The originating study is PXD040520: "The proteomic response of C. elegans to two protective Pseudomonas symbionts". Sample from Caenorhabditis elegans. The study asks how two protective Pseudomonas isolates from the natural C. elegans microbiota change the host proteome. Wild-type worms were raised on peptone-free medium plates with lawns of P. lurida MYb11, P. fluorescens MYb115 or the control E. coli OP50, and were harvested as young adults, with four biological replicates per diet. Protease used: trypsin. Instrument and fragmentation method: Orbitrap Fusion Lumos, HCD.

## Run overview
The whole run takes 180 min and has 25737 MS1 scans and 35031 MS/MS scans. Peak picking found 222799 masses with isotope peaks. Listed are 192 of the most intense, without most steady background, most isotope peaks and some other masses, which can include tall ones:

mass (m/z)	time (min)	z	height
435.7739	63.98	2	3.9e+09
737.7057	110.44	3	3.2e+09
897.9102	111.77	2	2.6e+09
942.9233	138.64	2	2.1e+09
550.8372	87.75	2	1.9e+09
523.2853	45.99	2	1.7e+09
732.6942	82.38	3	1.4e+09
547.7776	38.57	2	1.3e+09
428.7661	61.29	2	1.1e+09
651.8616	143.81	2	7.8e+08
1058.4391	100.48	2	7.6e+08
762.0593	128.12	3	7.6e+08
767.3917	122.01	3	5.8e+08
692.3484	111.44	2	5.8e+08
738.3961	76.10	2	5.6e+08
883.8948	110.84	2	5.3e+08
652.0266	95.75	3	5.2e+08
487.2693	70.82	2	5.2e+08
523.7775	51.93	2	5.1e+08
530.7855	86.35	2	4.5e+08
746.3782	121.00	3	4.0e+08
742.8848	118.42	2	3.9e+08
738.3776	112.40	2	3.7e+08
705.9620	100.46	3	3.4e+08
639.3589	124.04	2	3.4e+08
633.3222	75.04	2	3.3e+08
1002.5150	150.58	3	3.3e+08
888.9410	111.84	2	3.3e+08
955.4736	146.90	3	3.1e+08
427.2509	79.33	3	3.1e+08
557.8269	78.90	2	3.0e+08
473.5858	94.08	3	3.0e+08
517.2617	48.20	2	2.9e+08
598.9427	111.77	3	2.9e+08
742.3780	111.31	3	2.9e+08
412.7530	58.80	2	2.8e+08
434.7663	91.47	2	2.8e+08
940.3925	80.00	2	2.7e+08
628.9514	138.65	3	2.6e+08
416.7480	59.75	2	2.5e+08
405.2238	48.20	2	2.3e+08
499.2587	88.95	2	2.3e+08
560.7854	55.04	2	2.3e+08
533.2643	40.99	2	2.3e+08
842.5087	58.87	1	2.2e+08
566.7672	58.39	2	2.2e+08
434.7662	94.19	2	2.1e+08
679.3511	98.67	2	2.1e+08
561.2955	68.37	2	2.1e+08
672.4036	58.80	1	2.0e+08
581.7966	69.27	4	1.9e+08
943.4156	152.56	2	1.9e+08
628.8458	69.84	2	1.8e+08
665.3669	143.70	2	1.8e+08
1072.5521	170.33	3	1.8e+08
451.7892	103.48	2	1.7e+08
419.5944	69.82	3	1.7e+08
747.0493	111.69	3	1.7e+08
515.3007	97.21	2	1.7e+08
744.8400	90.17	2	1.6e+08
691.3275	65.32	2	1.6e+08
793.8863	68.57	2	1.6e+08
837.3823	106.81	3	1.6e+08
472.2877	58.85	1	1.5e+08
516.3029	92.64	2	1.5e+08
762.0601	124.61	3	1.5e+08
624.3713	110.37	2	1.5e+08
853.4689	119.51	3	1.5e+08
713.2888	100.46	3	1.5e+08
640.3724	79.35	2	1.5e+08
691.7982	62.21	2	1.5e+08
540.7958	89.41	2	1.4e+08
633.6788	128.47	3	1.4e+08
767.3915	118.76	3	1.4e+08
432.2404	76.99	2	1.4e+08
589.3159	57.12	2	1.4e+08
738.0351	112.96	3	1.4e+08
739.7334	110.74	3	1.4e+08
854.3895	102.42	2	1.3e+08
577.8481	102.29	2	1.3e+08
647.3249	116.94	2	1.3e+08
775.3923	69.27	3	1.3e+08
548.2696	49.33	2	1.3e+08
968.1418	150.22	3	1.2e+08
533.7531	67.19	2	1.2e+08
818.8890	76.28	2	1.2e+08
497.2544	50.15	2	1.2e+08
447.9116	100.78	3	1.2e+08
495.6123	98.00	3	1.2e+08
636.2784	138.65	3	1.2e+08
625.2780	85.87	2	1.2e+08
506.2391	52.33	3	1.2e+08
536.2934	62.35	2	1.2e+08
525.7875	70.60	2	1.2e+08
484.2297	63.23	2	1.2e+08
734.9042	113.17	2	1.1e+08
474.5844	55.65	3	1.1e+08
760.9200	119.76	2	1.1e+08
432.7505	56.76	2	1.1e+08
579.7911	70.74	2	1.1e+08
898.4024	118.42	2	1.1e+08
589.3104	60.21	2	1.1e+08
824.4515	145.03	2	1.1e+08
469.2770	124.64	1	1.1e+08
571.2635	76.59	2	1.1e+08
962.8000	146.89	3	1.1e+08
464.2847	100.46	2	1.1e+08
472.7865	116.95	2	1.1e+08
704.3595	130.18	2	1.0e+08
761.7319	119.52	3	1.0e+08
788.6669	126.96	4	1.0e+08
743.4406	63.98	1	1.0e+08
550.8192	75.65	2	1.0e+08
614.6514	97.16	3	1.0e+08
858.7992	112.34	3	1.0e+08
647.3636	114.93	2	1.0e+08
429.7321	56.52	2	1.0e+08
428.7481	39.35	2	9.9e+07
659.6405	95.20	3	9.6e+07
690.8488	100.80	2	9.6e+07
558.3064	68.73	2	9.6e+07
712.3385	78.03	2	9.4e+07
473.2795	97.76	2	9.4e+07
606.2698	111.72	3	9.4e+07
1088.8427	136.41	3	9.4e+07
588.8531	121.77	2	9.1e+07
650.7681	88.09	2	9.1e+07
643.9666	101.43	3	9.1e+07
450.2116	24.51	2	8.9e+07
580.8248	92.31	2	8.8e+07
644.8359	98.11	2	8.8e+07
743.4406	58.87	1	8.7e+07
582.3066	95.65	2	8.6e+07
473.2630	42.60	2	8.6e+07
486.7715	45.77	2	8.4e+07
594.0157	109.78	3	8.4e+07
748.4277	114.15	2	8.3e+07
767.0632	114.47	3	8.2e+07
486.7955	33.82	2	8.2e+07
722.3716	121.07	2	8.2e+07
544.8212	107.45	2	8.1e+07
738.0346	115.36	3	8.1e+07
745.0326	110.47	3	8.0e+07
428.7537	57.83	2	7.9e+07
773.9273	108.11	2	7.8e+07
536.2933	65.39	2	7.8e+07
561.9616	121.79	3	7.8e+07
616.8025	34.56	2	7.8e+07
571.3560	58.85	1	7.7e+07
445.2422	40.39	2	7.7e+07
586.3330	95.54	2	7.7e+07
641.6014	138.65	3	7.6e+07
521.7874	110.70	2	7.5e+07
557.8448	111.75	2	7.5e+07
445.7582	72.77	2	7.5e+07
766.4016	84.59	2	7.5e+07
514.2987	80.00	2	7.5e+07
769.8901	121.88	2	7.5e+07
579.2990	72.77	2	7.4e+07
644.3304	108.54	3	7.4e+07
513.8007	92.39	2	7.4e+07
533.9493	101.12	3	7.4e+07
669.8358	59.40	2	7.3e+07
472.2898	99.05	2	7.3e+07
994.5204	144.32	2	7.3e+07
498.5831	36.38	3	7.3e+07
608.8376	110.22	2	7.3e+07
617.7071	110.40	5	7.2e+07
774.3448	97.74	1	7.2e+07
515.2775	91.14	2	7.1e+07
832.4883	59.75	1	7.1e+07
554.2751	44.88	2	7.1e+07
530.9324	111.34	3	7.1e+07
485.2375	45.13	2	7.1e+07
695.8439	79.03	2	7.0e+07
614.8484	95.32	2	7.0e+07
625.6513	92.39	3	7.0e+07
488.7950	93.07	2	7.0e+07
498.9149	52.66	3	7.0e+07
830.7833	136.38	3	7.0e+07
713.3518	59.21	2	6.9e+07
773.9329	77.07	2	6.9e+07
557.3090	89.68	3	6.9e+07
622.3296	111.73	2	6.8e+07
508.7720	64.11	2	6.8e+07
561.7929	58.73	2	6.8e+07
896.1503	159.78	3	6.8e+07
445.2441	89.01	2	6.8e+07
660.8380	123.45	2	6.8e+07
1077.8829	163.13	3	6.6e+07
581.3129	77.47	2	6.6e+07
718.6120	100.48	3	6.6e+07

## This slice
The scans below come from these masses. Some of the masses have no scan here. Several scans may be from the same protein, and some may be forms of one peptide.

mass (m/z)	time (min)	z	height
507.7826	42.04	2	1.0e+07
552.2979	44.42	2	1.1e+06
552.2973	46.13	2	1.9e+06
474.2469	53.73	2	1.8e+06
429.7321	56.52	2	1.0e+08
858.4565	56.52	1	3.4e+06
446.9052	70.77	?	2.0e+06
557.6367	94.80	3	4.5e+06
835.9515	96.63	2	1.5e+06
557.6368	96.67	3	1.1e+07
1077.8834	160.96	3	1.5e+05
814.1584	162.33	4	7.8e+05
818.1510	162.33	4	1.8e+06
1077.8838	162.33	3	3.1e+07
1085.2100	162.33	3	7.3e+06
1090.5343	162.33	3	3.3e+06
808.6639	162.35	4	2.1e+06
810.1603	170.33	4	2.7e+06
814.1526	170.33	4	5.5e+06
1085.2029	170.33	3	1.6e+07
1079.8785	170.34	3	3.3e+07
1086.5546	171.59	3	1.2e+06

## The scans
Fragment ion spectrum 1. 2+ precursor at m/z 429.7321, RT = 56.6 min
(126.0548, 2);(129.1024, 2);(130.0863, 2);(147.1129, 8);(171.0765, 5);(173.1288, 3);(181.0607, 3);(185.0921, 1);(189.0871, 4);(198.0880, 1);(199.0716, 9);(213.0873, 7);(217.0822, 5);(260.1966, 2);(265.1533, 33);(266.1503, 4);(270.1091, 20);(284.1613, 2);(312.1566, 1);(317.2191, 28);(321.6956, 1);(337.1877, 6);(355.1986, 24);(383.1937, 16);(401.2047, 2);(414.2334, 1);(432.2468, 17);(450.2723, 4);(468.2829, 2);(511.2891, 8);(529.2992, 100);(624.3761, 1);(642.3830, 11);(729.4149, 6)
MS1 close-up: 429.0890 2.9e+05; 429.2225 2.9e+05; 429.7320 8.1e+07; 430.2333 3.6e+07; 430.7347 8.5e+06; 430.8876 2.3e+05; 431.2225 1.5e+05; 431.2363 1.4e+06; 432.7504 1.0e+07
Call: ESLPDGIK (secure, 99%)
Protein: Adenosylhomocysteinase (ahcy-1, P27604)
Assignments:
(126.0548, 2) unknown;(129.1024, 2) y1-H2O;(130.0863, 2) y1-NH3;(147.1129, 8) y1;(171.0765, 5) unknown;(173.1288, 3) unknown;(181.0607, 3) unknown;(185.0921, 1) int PD-CO;(189.0871, 4) a2;(198.0880, 1) unknown;(199.0716, 9) b2-H2O;(213.0873, 7) int PD;(217.0822, 5) b2;(260.1966, 2) y2;(265.1533, 33) y5^2;(266.1503, 4) unknown;(270.1091, 20) int PDG;(284.1613, 2) unknown;(312.1566, 1) b3-H2O;(317.2191, 28) y3;(321.6956, 1) y6^2;(337.1877, 6) unknown;(355.1986, 24) unknown;(383.1937, 16) int LPDG;(401.2047, 2) unknown;(414.2334, 1) y4-H2O;(432.2468, 17) y4;(450.2723, 4) unknown;(468.2829, 2) unknown;(511.2891, 8) y5-H2O;(529.2992, 100) y5;(624.3761, 1) y6-H2O;(642.3830, 11) y6;(729.4149, 6) y7

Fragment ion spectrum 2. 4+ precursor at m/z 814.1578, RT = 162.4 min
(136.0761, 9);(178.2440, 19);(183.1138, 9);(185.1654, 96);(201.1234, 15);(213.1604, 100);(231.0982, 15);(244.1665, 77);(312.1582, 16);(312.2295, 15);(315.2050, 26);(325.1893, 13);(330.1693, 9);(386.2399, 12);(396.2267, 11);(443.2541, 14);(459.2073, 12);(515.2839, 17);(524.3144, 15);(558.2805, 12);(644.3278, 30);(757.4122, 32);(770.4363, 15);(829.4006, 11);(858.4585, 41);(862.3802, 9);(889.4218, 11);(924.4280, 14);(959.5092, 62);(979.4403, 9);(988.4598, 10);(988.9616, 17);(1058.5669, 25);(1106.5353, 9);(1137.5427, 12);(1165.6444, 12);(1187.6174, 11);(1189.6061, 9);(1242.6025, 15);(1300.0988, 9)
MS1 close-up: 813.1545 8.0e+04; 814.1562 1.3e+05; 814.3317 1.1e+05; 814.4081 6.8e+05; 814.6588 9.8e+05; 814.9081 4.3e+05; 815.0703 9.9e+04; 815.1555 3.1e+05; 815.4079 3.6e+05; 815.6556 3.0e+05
Call: VIVTEIDPINALQAAM[+15.9949]EGYEVTTLEEAAPK, carrying a sodium ion in place of a proton (+21.982 Da) at an undetermined site (probable, 90%)
Protein: Adenosylhomocysteinase (ahcy-1, P27604)
Assignments:
(136.0761, 9) immonium Y;(178.2440, 19) unknown;(183.1138, 9) int VT-H2O;(185.1654, 96) a2;(201.1234, 15) int VT;(213.1604, 100) b2;(231.0982, 15) int TE;(244.1665, 77) y2;(312.1582, 16) int VTE-H2O;(312.2295, 15) b3;(315.2050, 26) y3;(325.1893, 13) int PIN;(330.1693, 9) int VTE;(386.2399, 12) y4;(396.2267, 11) int PINA;(443.2541, 14) int IVTE;(459.2073, 12) int TEID;(515.2839, 17) y5;(524.3144, 15) b5-H2O;(558.2805, 12) unknown;(644.3278, 30) y6;(757.4122, 32) y7;(770.4363, 15) b7;(829.4006, 11) unknown;(858.4585, 41) y8;(862.3802, 9) unknown;(889.4218, 11) unknown;(924.4280, 14) y17^2;(959.5092, 62) y9;(979.4403, 9) y18-H2O^2;(988.4598, 10) y18^2;(988.9616, 17) y18^2+i;(1058.5669, 25) y10;(1106.5353, 9) unknown;(1137.5427, 12) y21^2;(1165.6444, 12) b11;(1187.6174, 11) y11;(1189.6061, 9) unknown;(1242.6025, 15) y23^2;(1300.0988, 9) unknown

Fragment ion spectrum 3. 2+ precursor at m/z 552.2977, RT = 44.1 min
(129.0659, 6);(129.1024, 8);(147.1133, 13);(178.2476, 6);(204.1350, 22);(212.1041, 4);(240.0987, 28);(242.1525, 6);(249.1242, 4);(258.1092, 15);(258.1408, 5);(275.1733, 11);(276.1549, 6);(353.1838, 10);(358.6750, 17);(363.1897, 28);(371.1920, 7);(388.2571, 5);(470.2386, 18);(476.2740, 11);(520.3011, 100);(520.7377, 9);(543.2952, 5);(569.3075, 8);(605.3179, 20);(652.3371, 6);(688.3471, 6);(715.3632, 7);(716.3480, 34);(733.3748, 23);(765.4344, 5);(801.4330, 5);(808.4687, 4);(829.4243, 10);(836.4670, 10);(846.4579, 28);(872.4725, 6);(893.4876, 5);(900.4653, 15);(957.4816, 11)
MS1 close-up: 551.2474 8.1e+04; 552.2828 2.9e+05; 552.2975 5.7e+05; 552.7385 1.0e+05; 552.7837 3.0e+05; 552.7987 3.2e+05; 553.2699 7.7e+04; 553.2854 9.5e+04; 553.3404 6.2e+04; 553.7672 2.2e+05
Call: [+26.0157]-RATDVM[+15.9949]LAGK (uncertain, 60%); alternatively something unlisted (uncertain, 40%)
Protein: Adenosylhomocysteinase (ahcy-1, P27604), if the peptide is right
Assignments:
(129.0659, 6) unknown;(129.1024, 8) y1-H2O;(147.1133, 13) y1;(178.2476, 6) unknown;(204.1350, 22) y2;(212.1041, 4) unknown;(240.0987, 28) unknown;(242.1525, 6) int LAG;(249.1242, 4) unknown;(258.1092, 15) unknown;(258.1408, 5) unknown;(275.1733, 11) y3;(276.1549, 6) b5-H2O^2;(353.1838, 10) unknown;(358.6750, 17) b6^2;(363.1897, 28) unknown;(371.1920, 7) unknown;(388.2571, 5) y4;(470.2386, 18) b4;(476.2740, 11) unknown;(520.3011, 100) p-CH4SO^2;(520.7377, 9) unknown;(543.2952, 5) p-H2O^2;(569.3075, 8) b5;(605.3179, 20) unknown;(652.3371, 6) unknown;(688.3471, 6) a6;(715.3632, 7) unknown;(716.3480, 34) b6;(733.3748, 23) unknown;(765.4344, 5) unknown;(801.4330, 5) a7;(808.4687, 4) unknown;(829.4243, 10) b7;(836.4670, 10) b8-CH4SO;(846.4579, 28) unknown;(872.4725, 6) a8;(893.4876, 5) b9-CH4SO;(900.4653, 15) b8;(957.4816, 11) b9

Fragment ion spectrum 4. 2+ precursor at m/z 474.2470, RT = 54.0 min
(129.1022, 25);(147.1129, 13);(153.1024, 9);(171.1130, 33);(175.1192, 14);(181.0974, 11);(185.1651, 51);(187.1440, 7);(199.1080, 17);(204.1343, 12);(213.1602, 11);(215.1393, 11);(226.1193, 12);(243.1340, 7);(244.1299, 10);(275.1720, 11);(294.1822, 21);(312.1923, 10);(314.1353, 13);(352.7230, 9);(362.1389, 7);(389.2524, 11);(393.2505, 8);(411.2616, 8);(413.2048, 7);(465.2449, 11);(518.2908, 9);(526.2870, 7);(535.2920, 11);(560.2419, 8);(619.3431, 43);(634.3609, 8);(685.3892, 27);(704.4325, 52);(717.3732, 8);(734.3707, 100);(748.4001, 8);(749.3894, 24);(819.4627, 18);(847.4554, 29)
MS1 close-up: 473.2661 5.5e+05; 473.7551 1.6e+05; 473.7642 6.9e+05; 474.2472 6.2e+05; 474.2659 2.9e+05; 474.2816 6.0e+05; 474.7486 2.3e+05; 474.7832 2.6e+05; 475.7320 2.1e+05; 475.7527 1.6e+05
Call: [+26.0157]-ATDVM[+15.9949]LAGK (probable, 85%); alternatively something unlisted (outside chance, 15%)
Protein: Adenosylhomocysteinase (ahcy-1, P27604)
Assignments:
(129.1022, 25) y1-H2O;(147.1129, 13) y1;(153.1024, 9) unknown;(171.1130, 33) a2;(175.1192, 14) unknown;(181.0974, 11) b2-H2O;(185.1651, 51) unknown;(187.1440, 7) unknown;(199.1080, 17) b2;(204.1343, 12) y2;(213.1602, 11) unknown;(215.1393, 11) unknown;(226.1193, 12) unknown;(243.1340, 7) unknown;(244.1299, 10) unknown;(275.1720, 11) y3;(294.1822, 21) unknown;(312.1923, 10) unknown;(314.1353, 13) b3;(352.7230, 9) unknown;(362.1389, 7) int DVM[+15.9949];(389.2524, 11) unknown;(393.2505, 8) unknown;(411.2616, 8) unknown;(413.2048, 7) b4;(465.2449, 11) p-H2O^2;(518.2908, 9) unknown;(526.2870, 7) unknown;(535.2920, 11) y5;(560.2419, 8) b5;(619.3431, 43) unknown;(634.3609, 8) y6;(685.3892, 27) y7-CH4SO;(704.4325, 52) unknown;(717.3732, 8) unknown;(734.3707, 100) unknown;(748.4001, 8) unknown;(749.3894, 24) y7;(819.4627, 18) unknown;(847.4554, 29) unknown

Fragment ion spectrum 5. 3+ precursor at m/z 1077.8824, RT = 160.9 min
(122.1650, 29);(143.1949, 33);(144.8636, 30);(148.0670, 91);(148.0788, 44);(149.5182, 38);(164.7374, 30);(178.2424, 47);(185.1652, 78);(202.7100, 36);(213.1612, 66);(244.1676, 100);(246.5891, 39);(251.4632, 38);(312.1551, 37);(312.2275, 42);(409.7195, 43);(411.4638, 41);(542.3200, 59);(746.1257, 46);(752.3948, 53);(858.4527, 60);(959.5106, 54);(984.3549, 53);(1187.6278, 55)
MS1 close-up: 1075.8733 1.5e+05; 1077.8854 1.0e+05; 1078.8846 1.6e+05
Against scan 2, this peptide measures about 21.98 Da lighter. The peaks in common include scan 2's b2, b3, y2, y8, y9 and y11.
Call: VIVTEIDPINALQAAM[+15.9949]EGYEVTTLEEAAPK (uncertain, 60%); alternatively something unlisted (uncertain, 40%)
Protein: Adenosylhomocysteinase (ahcy-1, P27604), if the peptide is right
Assignments:
(122.1650, 29) unknown;(143.1949, 33) unknown;(144.8636, 30) unknown;(148.0670, 91) unknown;(148.0788, 44) unknown;(149.5182, 38) unknown;(164.7374, 30) unknown;(178.2424, 47) unknown;(185.1652, 78) a2;(202.7100, 36) unknown;(213.1612, 66) b2;(244.1676, 100) y2;(246.5891, 39) unknown;(251.4632, 38) unknown;(312.1551, 37) unknown;(312.2275, 42) b3;(409.7195, 43) unknown;(411.4638, 41) unknown;(542.3200, 59) b5;(746.1257, 46) unknown;(752.3948, 53) unknown;(858.4527, 60) y8;(959.5106, 54) y9;(984.3549, 53) unknown;(1187.6278, 55) y11

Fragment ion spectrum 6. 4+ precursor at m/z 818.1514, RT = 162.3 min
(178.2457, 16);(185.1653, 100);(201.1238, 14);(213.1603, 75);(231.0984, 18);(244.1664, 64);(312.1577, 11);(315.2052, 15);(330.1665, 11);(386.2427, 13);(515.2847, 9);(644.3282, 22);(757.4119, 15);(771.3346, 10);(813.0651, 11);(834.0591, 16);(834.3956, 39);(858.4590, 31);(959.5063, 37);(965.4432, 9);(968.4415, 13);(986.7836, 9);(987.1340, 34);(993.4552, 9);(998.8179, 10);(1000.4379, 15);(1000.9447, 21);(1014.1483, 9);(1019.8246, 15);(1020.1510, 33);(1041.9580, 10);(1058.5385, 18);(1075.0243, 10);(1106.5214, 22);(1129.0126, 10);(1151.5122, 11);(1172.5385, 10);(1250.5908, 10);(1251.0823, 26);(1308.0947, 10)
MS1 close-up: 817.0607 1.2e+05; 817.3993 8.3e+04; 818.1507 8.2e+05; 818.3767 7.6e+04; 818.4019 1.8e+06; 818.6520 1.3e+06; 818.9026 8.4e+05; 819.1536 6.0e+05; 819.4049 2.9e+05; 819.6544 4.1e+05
Call: VIVTEIDPINALQAAM[+15.9949]EGYEVTTLEEAAPK with a calcium ion in place of two protons (+37.947 Da) (unlocalised) (outside chance, 35%); alternatively something unlisted (favoured, 65%)
Protein: Adenosylhomocysteinase (ahcy-1, P27604), if the peptide is right
Assignments:
(178.2457, 16) unknown;(185.1653, 100) a2;(201.1238, 14) int VT;(213.1603, 75) b2;(231.0984, 18) int TE;(244.1664, 64) y2;(312.1577, 11) int VTE-H2O;(315.2052, 15) y3;(330.1665, 11) int VTE;(386.2427, 13) y4;(515.2847, 9) y5;(644.3282, 22) y6;(757.4119, 15) y7;(771.3346, 10) unknown;(813.0651, 11) unknown;(834.0591, 16) unknown;(834.3956, 39) unknown;(858.4590, 31) y8;(959.5063, 37) y9;(965.4432, 9) unknown;(968.4415, 13) unknown;(986.7836, 9) unknown;(987.1340, 34) unknown;(993.4552, 9) unknown;(998.8179, 10) unknown;(1000.4379, 15) unknown;(1000.9447, 21) unknown;(1014.1483, 9) unknown;(1019.8246, 15) unknown;(1020.1510, 33) unknown;(1041.9580, 10) unknown;(1058.5385, 18) unknown;(1075.0243, 10) unknown;(1106.5214, 22) unknown;(1129.0126, 10) unknown;(1151.5122, 11) unknown;(1172.5385, 10) unknown;(1250.5908, 10) y23^2;(1251.0823, 26) y23^2+i;(1308.0947, 10) y24^2

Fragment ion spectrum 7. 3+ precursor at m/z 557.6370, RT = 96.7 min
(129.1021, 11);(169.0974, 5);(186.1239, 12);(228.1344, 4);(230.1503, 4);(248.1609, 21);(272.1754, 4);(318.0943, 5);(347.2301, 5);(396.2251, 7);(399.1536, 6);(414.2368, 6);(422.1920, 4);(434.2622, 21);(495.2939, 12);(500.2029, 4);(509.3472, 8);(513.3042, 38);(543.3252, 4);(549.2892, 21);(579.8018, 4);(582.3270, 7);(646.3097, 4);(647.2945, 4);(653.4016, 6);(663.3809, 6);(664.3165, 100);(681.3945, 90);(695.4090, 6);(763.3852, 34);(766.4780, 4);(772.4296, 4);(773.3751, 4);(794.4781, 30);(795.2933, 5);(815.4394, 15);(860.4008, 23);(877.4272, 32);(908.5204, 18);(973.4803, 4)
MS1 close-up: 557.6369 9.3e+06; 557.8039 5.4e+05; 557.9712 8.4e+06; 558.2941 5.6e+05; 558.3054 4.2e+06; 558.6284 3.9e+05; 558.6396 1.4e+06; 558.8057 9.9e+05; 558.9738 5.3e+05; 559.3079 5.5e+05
Call: GDLKVPAINVN[+0.9840]DSVTK (secure, 99%)
Protein: Adenosylhomocysteinase (ahcy-1, P27604)
Assignments:
(129.1021, 11) y1-H2O;(169.0974, 5) int PA;(186.1239, 12) unknown;(228.1344, 4) int IN;(230.1503, 4) y2-H2O;(248.1609, 21) y2;(272.1754, 4) unknown;(318.0943, 5) int N[+0.9840]DS;(347.2301, 5) y3;(396.2251, 7) b4-H2O;(399.1536, 6) unknown;(414.2368, 6) b4;(422.1920, 4) unknown;(434.2622, 21) y4;(495.2939, 12) b5-H2O;(500.2029, 4) unknown;(509.3472, 8) unknown;(513.3042, 38) b5;(543.3252, 4) unknown;(549.2892, 21) y5;(579.8018, 4) y11^2;(582.3270, 7) unknown;(646.3097, 4) y6-H2O;(647.2945, 4) y6-NH3;(653.4016, 6) a7;(663.3809, 6) b7-H2O;(664.3165, 100) y6;(681.3945, 90) b7;(695.4090, 6) unknown;(763.3852, 34) y7;(766.4780, 4) unknown;(772.4296, 4) unknown;(773.3751, 4) unknown;(794.4781, 30) b8;(795.2933, 5) unknown;(815.4394, 15) unknown;(860.4008, 23) y8-NH3;(877.4272, 32) y8;(908.5204, 18) b9;(973.4803, 4) y9-NH3

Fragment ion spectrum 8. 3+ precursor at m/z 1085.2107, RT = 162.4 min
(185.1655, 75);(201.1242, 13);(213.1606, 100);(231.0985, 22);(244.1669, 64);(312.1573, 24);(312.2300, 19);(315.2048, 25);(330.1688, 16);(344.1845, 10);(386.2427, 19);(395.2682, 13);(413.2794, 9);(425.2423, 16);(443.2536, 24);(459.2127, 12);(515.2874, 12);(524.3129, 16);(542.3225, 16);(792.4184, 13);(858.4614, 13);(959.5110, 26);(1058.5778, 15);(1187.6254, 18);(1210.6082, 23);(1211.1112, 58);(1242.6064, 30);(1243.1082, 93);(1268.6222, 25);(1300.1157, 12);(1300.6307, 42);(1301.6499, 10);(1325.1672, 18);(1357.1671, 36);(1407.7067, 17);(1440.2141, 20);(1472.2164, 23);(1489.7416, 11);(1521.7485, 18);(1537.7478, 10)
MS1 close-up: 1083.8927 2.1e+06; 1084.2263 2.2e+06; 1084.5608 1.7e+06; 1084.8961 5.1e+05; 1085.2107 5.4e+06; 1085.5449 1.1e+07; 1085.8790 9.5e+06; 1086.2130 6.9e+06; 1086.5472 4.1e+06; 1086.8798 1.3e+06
Same neutral mass as scan 2, in a different charge state and at about the same time. A modification may sit on another residue here, which would move the fragments between the two sites. Recurring here: that scan's b3, y2, y3, y4, y5, y8, y9 and y10.
Call: VIVTEIDPINALQAAM[+15.9949]EGYEVTTLEEAAPK plus a sodium ion in place of a proton (+21.982 Da), site not determined (probable, 85%); alternatively VIVTEIDP[+15.9949]INALQAAMEGYEVTTLEEAAPK + a sodium ion in place of a proton (+21.982 Da) (site open) (outside chance, 5%)
The site of the modification is ambiguous.
Protein: Adenosylhomocysteinase (ahcy-1, P27604)
Assignments, assuming the first:
(185.1655, 75) a2;(201.1242, 13) int VT;(213.1606, 100) b2;(231.0985, 22) int TE;(244.1669, 64) y2;(312.1573, 24) int VTE-H2O;(312.2300, 19) b3;(315.2048, 25) y3;(330.1688, 16) int VTE;(344.1845, 10) int TEI;(386.2427, 19) y4;(395.2682, 13) b4-H2O;(413.2794, 9) b4;(425.2423, 16) unknown;(443.2536, 24) int IVTE;(459.2127, 12) unknown;(515.2874, 12) y5;(524.3129, 16) b5-H2O;(542.3225, 16) b5;(792.4184, 13) b7;(858.4614, 13) y8;(959.5110, 26) y9;(1058.5778, 15) y10;(1187.6254, 18) b11;(1210.6082, 23) unknown;(1211.1112, 58) unknown;(1242.6064, 30) unknown;(1243.1082, 93) unknown;(1268.6222, 25) unknown;(1300.1157, 12) y24^2;(1300.6307, 42) unknown;(1301.6499, 10) unknown;(1325.1672, 18) unknown;(1357.1671, 36) unknown;(1407.7067, 17) y13;(1440.2141, 20) unknown;(1472.2164, 23) unknown;(1489.7416, 11) unknown;(1521.7485, 18) unknown;(1537.7478, 10) unknown

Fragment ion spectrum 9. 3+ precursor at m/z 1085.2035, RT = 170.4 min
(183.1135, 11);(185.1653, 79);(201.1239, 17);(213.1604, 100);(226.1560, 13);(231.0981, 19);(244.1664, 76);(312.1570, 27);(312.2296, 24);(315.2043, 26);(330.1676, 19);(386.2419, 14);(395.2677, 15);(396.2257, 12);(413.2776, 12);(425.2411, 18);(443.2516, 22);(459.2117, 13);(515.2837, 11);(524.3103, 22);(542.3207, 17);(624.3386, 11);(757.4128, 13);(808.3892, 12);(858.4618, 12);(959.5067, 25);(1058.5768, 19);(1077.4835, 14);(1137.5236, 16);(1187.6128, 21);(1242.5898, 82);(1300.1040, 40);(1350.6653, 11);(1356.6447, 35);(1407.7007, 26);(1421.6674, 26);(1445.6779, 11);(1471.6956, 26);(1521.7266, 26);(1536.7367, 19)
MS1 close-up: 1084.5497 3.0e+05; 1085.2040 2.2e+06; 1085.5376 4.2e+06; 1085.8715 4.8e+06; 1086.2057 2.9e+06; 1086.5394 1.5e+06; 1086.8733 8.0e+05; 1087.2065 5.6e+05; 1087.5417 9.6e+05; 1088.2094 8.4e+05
Same neutral mass as scan 2, in a different charge state, but 8 min later. A modification may sit on another residue here, which would move the fragments between the two sites. Recurring here: that scan's y5, y7, y8, y9, y10, y11, y21^2 and y23^2.
Call: VIVTEIDPINALQAAMEGYEVTTLEEAAPK and a potassium ion in place of a proton (+37.956 Da), position not fixed by the fragments (probable, 90%)
Protein: Adenosylhomocysteinase (ahcy-1, P27604)
Assignments:
(183.1135, 11) int VT-H2O;(185.1653, 79) a2;(201.1239, 17) int VT;(213.1604, 100) b2;(226.1560, 13) y2-H2O;(231.0981, 19) int TE;(244.1664, 76) y2;(312.1570, 27) int VTE-H2O;(312.2296, 24) b3;(315.2043, 26) y3;(330.1676, 19) int VTE;(386.2419, 14) y4;(395.2677, 15) b4-H2O;(396.2257, 12) int PINA;(413.2776, 12) b4;(425.2411, 18) unknown;(443.2516, 22) int IVTE;(459.2117, 13) int TEID;(515.2837, 11) y5;(524.3103, 22) b5-H2O;(542.3207, 17) b5;(624.3386, 11) unknown;(757.4128, 13) y7;(808.3892, 12) unknown;(858.4618, 12) y8;(959.5067, 25) y9;(1058.5768, 19) y10;(1077.4835, 14) unknown;(1137.5236, 16) y21^2;(1187.6128, 21) y11;(1242.5898, 82) y23^2;(1300.1040, 40) y24^2;(1350.6653, 11) unknown;(1356.6447, 35) y25^2;(1407.7007, 26) y13;(1421.6674, 26) unknown;(1445.6779, 11) unknown;(1471.6956, 26) y27^2;(1521.7266, 26) unknown;(1536.7367, 19) unknown

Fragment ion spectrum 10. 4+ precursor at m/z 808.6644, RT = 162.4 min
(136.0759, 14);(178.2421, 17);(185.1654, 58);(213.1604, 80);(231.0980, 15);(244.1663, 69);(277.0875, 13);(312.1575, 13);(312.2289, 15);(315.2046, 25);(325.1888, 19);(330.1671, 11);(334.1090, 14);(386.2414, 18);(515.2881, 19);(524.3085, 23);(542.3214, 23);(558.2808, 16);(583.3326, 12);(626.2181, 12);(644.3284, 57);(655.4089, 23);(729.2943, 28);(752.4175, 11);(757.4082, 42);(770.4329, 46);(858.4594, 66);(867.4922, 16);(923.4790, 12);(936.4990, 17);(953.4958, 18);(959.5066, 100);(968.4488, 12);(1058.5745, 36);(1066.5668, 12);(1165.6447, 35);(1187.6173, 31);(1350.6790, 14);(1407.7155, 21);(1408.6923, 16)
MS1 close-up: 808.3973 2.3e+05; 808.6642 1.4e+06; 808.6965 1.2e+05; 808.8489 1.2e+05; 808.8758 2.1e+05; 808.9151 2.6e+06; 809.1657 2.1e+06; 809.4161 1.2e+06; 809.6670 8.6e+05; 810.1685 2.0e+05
Relative to scan 2, this peptide measures about 21.97 Da lighter. The peaks in common include that scan's y4, y5, y6, y7, y8, y9, y10 and y11.
Call: VIVTEIDPINALQAAM[+15.9949]EGYEVTTLEEAAPK (secure, 99%)
Protein: Adenosylhomocysteinase (ahcy-1, P27604)
Assignments:
(136.0759, 14) immonium Y;(178.2421, 17) unknown;(185.1654, 58) a2;(213.1604, 80) b2;(231.0980, 15) int TE;(244.1663, 69) y2;(277.0875, 13) int M[+15.9949]E;(312.1575, 13) int VTE-H2O;(312.2289, 15) b3;(315.2046, 25) y3;(325.1888, 19) int PIN;(330.1671, 11) int VTE;(334.1090, 14) int M[+15.9949]EG;(386.2414, 18) y4;(515.2881, 19) y5;(524.3085, 23) b5-H2O;(542.3214, 23) b5;(558.2808, 16) unknown;(583.3326, 12) unknown;(626.2181, 12) unknown;(644.3284, 57) y6;(655.4089, 23) b6;(729.2943, 28) unknown;(752.4175, 11) b7-H2O;(757.4082, 42) y7;(770.4329, 46) b7;(858.4594, 66) y8;(867.4922, 16) b8;(923.4790, 12) unknown;(936.4990, 17) unknown;(953.4958, 18) unknown;(959.5066, 100) y9;(968.4488, 12) y18-H2O^2;(1058.5745, 36) y10;(1066.5668, 12) unknown;(1165.6447, 35) b11;(1187.6173, 31) y11;(1350.6790, 14) y12;(1407.7155, 21) y13;(1408.6923, 16) unknown

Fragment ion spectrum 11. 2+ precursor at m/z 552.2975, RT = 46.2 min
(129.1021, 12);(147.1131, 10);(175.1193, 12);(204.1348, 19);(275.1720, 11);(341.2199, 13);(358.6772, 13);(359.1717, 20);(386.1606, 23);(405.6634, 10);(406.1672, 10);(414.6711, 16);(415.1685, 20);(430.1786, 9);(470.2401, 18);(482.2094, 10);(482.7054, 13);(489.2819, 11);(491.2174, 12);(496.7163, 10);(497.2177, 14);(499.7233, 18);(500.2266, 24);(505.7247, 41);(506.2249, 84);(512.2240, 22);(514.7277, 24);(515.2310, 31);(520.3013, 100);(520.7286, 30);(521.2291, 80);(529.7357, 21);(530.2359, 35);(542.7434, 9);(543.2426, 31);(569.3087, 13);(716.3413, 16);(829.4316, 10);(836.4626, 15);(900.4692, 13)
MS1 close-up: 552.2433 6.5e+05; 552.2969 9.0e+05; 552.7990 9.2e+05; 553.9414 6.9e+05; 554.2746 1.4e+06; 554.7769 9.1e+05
Call: unidentified

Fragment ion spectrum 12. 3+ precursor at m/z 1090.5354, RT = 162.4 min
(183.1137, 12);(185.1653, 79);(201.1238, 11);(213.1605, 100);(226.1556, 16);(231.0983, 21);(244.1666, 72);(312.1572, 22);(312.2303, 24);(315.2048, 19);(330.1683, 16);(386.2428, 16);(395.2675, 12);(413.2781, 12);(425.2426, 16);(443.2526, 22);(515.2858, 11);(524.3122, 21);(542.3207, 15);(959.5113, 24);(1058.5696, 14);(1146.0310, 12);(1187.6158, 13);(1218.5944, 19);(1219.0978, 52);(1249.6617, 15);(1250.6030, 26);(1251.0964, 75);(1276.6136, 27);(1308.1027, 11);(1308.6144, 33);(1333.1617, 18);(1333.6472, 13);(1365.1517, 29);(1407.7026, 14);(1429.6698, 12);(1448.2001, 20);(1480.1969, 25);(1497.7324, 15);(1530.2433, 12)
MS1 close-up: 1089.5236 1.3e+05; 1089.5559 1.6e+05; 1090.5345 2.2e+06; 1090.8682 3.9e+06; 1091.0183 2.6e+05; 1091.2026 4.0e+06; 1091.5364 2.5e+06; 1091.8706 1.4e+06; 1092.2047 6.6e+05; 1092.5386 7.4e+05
Call: VIVTEIDPINALQAAM[+15.9949]EGYEVTTLEEAAPK with a potassium ion in place of a proton (+37.956 Da) (unlocalised) (outside chance, 35%); alternatively something unlisted (favoured, 65%)
Protein: Adenosylhomocysteinase (ahcy-1, P27604), if the peptide is right
Assignments:
(183.1137, 12) int VT-H2O;(185.1653, 79) a2;(201.1238, 11) int VT;(213.1605, 100) b2;(226.1556, 16) y2-H2O;(231.0983, 21) int TE;(244.1666, 72) y2;(312.1572, 22) int VTE-H2O;(312.2303, 24) b3;(315.2048, 19) y3;(330.1683, 16) int VTE;(386.2428, 16) y4;(395.2675, 12) b4-H2O;(413.2781, 12) b4;(425.2426, 16) unknown;(443.2526, 22) int IVTE;(515.2858, 11) y5;(524.3122, 21) b5-H2O;(542.3207, 15) b5;(959.5113, 24) y9;(1058.5696, 14) y10;(1146.0310, 12) unknown;(1187.6158, 13) y11;(1218.5944, 19) y23-CH4SO^2;(1219.0978, 52) y23-CH4SO^2+i;(1249.6617, 15) unknown;(1250.6030, 26) y23^2;(1251.0964, 75) y23^2+i;(1276.6136, 27) unknown;(1308.1027, 11) y24^2;(1308.6144, 33) unknown;(1333.1617, 18) unknown;(1333.6472, 13) y12-NH3;(1365.1517, 29) unknown;(1407.7026, 14) y13;(1429.6698, 12) unknown;(1448.2001, 20) unknown;(1480.1969, 25) unknown;(1497.7324, 15) unknown;(1530.2433, 12) unknown

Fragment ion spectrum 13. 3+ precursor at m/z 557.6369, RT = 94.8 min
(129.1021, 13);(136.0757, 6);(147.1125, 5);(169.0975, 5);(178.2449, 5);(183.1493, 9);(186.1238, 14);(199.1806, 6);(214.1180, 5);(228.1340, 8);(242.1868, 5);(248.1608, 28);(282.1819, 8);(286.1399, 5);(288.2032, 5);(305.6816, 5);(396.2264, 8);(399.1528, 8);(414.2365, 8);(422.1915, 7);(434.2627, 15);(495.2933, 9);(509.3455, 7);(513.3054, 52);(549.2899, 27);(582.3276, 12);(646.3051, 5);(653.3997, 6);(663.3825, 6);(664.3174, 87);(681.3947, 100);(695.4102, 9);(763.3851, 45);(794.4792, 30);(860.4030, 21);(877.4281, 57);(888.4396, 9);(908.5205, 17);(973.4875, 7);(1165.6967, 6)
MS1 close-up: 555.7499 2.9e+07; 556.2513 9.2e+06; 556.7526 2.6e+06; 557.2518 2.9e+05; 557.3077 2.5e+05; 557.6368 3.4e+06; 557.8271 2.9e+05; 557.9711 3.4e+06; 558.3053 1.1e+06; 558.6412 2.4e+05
Same precursor as scan 7, but 2 min earlier. The peaks in common include scan 7's b8, b9, y2, y4, y5, y6, y7 and y8.
Call: GDLKVPAINVN[+0.9840]DSVTK (secure, 99%)
Protein: Adenosylhomocysteinase (ahcy-1, P27604)
Assignments:
(129.1021, 13) y1-H2O;(136.0757, 6) unknown;(147.1125, 5) y1;(169.0975, 5) int PA;(178.2449, 5) unknown;(183.1493, 9) unknown;(186.1238, 14) int NV-CO;(199.1806, 6) unknown;(214.1180, 5) int NV;(228.1340, 8) int IN;(242.1868, 5) int LK;(248.1608, 28) y2;(282.1819, 8) int PAI;(286.1399, 5) b3;(288.2032, 5) unknown;(305.6816, 5) b6^2;(396.2264, 8) b4-H2O;(399.1528, 8) unknown;(414.2365, 8) b4;(422.1915, 7) unknown;(434.2627, 15) y4;(495.2933, 9) b5-H2O;(509.3455, 7) unknown;(513.3054, 52) b5;(549.2899, 27) y5;(582.3276, 12) unknown;(646.3051, 5) y6-H2O;(653.3997, 6) a7;(663.3825, 6) b7-H2O;(664.3174, 87) y6;(681.3947, 100) b7;(695.4102, 9) unknown;(763.3851, 45) y7;(794.4792, 30) b8;(860.4030, 21) y8-NH3;(877.4281, 57) y8;(888.4396, 9) unknown;(908.5205, 17) b9;(973.4875, 7) y9-NH3;(1165.6967, 6) unknown

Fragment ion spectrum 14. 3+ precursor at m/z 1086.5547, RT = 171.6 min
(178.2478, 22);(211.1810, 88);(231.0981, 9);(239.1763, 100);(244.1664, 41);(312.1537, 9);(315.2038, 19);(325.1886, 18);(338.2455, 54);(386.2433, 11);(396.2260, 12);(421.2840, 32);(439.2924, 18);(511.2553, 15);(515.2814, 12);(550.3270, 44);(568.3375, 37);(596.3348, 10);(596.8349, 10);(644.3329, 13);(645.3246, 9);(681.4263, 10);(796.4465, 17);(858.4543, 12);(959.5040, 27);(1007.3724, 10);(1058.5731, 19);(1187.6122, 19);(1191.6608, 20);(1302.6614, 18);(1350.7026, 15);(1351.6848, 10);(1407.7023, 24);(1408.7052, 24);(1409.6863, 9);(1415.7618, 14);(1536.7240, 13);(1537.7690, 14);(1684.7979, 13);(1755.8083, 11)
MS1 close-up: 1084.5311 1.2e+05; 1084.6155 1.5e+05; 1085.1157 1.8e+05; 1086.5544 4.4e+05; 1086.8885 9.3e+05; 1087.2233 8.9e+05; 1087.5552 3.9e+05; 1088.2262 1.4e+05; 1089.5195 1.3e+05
Relative to scan 10, this peptide measures about 26.01 Da heavier. Recurring here: that scan's y5, y6, y8, y9, y10, y11, y12 and y13. Shifted by that mass: that scan's b2 to 239.1763, b3 to 338.2455, b5 to 568.3375, b6 to 681.4263, b7 to 796.4465.
Call: [+26.0157]-VIVTEIDPINALQAAM[+15.9949]EGYEVTTLEEAAPK (probable, 90%)
Protein: Adenosylhomocysteinase (ahcy-1, P27604)
Assignments:
(178.2478, 22) unknown;(211.1810, 88) a2;(231.0981, 9) int TE;(239.1763, 100) b2;(244.1664, 41) y2;(312.1537, 9) unknown;(315.2038, 19) y3;(325.1886, 18) int PIN;(338.2455, 54) b3;(386.2433, 11) y4;(396.2260, 12) int PINA;(421.2840, 32) b4-H2O;(439.2924, 18) b4;(511.2553, 15) unknown;(515.2814, 12) y5;(550.3270, 44) b5-H2O;(568.3375, 37) b5;(596.3348, 10) unknown;(596.8349, 10) unknown;(644.3329, 13) y6;(645.3246, 9) unknown;(681.4263, 10) b6;(796.4465, 17) b7;(858.4543, 12) y8;(959.5040, 27) y9;(1007.3724, 10) unknown;(1058.5731, 19) y10;(1187.6122, 19) y11;(1191.6608, 20) b11;(1302.6614, 18) unknown;(1350.7026, 15) y12;(1351.6848, 10) unknown;(1407.7023, 24) y13;(1408.7052, 24) y13+i;(1409.6863, 9) unknown;(1415.7618, 14) b13-NH3;(1536.7240, 13) y14;(1537.7690, 14) unknown;(1684.7979, 13) unknown;(1755.8083, 11) unknown

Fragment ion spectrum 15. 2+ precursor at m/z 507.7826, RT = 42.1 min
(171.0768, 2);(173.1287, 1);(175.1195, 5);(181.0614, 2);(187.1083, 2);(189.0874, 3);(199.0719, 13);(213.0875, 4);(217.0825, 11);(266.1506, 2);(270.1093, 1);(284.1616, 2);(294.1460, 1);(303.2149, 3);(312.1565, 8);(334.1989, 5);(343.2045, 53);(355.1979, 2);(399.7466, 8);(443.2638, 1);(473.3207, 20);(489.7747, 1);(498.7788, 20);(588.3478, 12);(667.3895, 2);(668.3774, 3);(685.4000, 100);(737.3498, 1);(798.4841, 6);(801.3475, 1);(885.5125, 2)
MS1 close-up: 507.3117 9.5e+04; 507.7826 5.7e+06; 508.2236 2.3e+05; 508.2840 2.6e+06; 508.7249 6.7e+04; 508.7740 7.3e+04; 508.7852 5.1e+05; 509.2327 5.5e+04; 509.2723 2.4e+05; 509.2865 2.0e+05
Against scan 1, this peptide measures about 156.10 Da heavier. The peaks in common include that scan's b2. Moved by the same mass, divided by the ion's charge: scan 1's y1 to 303.2149 (y2 here), y3 to 473.3207 (y4 here), y4 to 588.3478 (y5 here), y5 to 685.4000 (y6 here), y5^2 to 343.2045 (y6^2 here).
Call: ESLPDGIKR (secure, 99%)
Protein: Adenosylhomocysteinase (ahcy-1, P27604)
Assignments:
(171.0768, 2) unknown;(173.1287, 1) unknown;(175.1195, 5) y1;(181.0614, 2) unknown;(187.1083, 2) unknown;(189.0874, 3) a2;(199.0719, 13) b2-H2O;(213.0875, 4) int PD;(217.0825, 11) b2;(266.1506, 2) unknown;(270.1093, 1) int PDG;(284.1616, 2) unknown;(294.1460, 1) unknown;(303.2149, 3) y2;(312.1565, 8) b3-H2O;(334.1989, 5) y6-H2O^2;(343.2045, 53) y6^2;(355.1979, 2) unknown;(399.7466, 8) y7^2;(443.2638, 1) y8^2;(473.3207, 20) y4;(489.7747, 1) unknown;(498.7788, 20) p-H2O^2;(588.3478, 12) y5;(667.3895, 2) y6-H2O;(668.3774, 3) y6-NH3;(685.4000, 100) y6;(737.3498, 1) unknown;(798.4841, 6) y7;(801.3475, 1) unknown;(885.5125, 2) y8

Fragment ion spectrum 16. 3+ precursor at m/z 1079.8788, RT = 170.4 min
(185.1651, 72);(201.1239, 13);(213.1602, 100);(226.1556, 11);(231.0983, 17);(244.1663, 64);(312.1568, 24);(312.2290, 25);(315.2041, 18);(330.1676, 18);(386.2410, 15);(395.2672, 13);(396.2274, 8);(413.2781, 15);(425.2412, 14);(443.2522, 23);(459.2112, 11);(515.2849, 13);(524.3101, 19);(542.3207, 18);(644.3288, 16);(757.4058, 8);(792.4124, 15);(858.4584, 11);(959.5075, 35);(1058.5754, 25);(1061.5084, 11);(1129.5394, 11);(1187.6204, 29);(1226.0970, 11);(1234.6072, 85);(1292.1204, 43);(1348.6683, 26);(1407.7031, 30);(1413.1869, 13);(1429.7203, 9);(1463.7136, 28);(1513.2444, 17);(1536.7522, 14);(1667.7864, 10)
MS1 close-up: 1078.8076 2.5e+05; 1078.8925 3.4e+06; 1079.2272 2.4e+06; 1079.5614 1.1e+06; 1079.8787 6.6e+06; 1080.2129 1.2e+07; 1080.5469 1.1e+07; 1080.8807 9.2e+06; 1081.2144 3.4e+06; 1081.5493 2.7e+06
Against scan 2, this peptide measures about 15.99 Da lighter. Shared peaks include that scan's y3, y4, y5, y6, y7, y8, y9 and y10.
Call: VIVTEIDPINALQAAMEGYEVTTLEEAAPK and a sodium ion in place of a proton (+21.982 Da), position not fixed by the fragments (probable, 90%)
Protein: Adenosylhomocysteinase (ahcy-1, P27604)
Assignments:
(185.1651, 72) a2;(201.1239, 13) int VT;(213.1602, 100) b2;(226.1556, 11) y2-H2O;(231.0983, 17) int TE;(244.1663, 64) y2;(312.1568, 24) int VTE-H2O;(312.2290, 25) b3;(315.2041, 18) y3;(330.1676, 18) int VTE;(386.2410, 15) y4;(395.2672, 13) b4-H2O;(396.2274, 8) int PINA;(413.2781, 15) b4;(425.2412, 14) unknown;(443.2522, 23) int IVTE;(459.2112, 11) unknown;(515.2849, 13) y5;(524.3101, 19) b5-H2O;(542.3207, 18) b5;(644.3288, 16) y6;(757.4058, 8) y7;(792.4124, 15) b7;(858.4584, 11) y8;(959.5075, 35) y9;(1058.5754, 25) y10;(1061.5084, 11) unknown;(1129.5394, 11) unknown;(1187.6204, 29) unknown;(1226.0970, 11) unknown;(1234.6072, 85) unknown;(1292.1204, 43) y24^2;(1348.6683, 26) y25^2;(1407.7031, 30) y13;(1413.1869, 13) y26^2;(1429.7203, 9) unknown;(1463.7136, 28) y27^2;(1513.2444, 17) y28^2;(1536.7522, 14) y14;(1667.7864, 10) y15

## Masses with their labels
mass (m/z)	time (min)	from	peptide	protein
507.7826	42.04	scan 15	ESLPDGIKR	ahcy-1
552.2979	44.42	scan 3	[+26.0157]-RATDVM[+15.9949]LAGK (uncertain)	ahcy-1, if the peptide is right
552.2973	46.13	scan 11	not assigned	-
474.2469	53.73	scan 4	[+26.0157]-ATDVM[+15.9949]LAGK	ahcy-1
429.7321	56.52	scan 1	ESLPDGIK	ahcy-1
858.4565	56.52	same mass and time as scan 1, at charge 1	ESLPDGIK	ahcy-1
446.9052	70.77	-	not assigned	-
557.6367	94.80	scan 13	GDLKVPAINVN[+0.9840]DSVTK	ahcy-1
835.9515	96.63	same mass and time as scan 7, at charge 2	GDLKVPAINVN[+0.9840]DSVTK	ahcy-1
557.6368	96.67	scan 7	GDLKVPAINVN[+0.9840]DSVTK	ahcy-1
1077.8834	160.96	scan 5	VIVTEIDPINALQAAM[+15.9949]EGYEVTTLEEAAPK (uncertain)	ahcy-1, if the peptide is right
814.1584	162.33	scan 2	VIVTEIDPINALQAAM[+15.9949]EGYEVTTLEEAAPK plus a sodium ion in place of a proton (+21.982 Da), site not determined	ahcy-1
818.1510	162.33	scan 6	VIVTEIDPINALQAAM[+15.9949]EGYEVTTLEEAAPK plus a calcium ion in place of two protons (+37.947 Da), site not determined (only a guess)	ahcy-1, if the peptide is right
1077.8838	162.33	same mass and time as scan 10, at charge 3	VIVTEIDPINALQAAM[+15.9949]EGYEVTTLEEAAPK	ahcy-1
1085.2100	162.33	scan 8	VIVTEIDPINALQAAM[+15.9949]EGYEVTTLEEAAPK plus a sodium ion in place of a proton (+21.982 Da), site not determined (site uncertain)	ahcy-1
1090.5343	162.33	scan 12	VIVTEIDPINALQAAM[+15.9949]EGYEVTTLEEAAPK and a potassium ion in place of a proton (+37.956 Da), position not fixed by the fragments (only a guess)	ahcy-1, if the peptide is right
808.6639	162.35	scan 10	VIVTEIDPINALQAAM[+15.9949]EGYEVTTLEEAAPK	ahcy-1
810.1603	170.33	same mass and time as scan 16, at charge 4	VIVTEIDPINALQAAMEGYEVTTLEEAAPK and a sodium ion in place of a proton (+21.982 Da), position not fixed by the fragments	ahcy-1
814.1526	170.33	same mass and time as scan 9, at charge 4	VIVTEIDPINALQAAMEGYEVTTLEEAAPK with a potassium ion in place of a proton (+37.956 Da); the site is not settled	ahcy-1
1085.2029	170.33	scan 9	VIVTEIDPINALQAAMEGYEVTTLEEAAPK and a potassium ion in place of a proton (+37.956 Da), position not fixed by the fragments	ahcy-1
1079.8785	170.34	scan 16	VIVTEIDPINALQAAMEGYEVTTLEEAAPK with a sodium ion in place of a proton (+21.982 Da) (unlocalised)	ahcy-1
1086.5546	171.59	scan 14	[+26.0157]-VIVTEIDPINALQAAM[+15.9949]EGYEVTTLEEAAPK	ahcy-1

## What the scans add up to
- Scans 1, 2, 4, 7, 8, 9, 10, 13, 14, 15 and 16: 5 peptides of Adenosylhomocysteinase (ahcy-1, P27604). These scans cover residues 173-188, 199-216 and 241-270 of its 437 residues. Scans 3, 5, 6 and 12 may belong here too.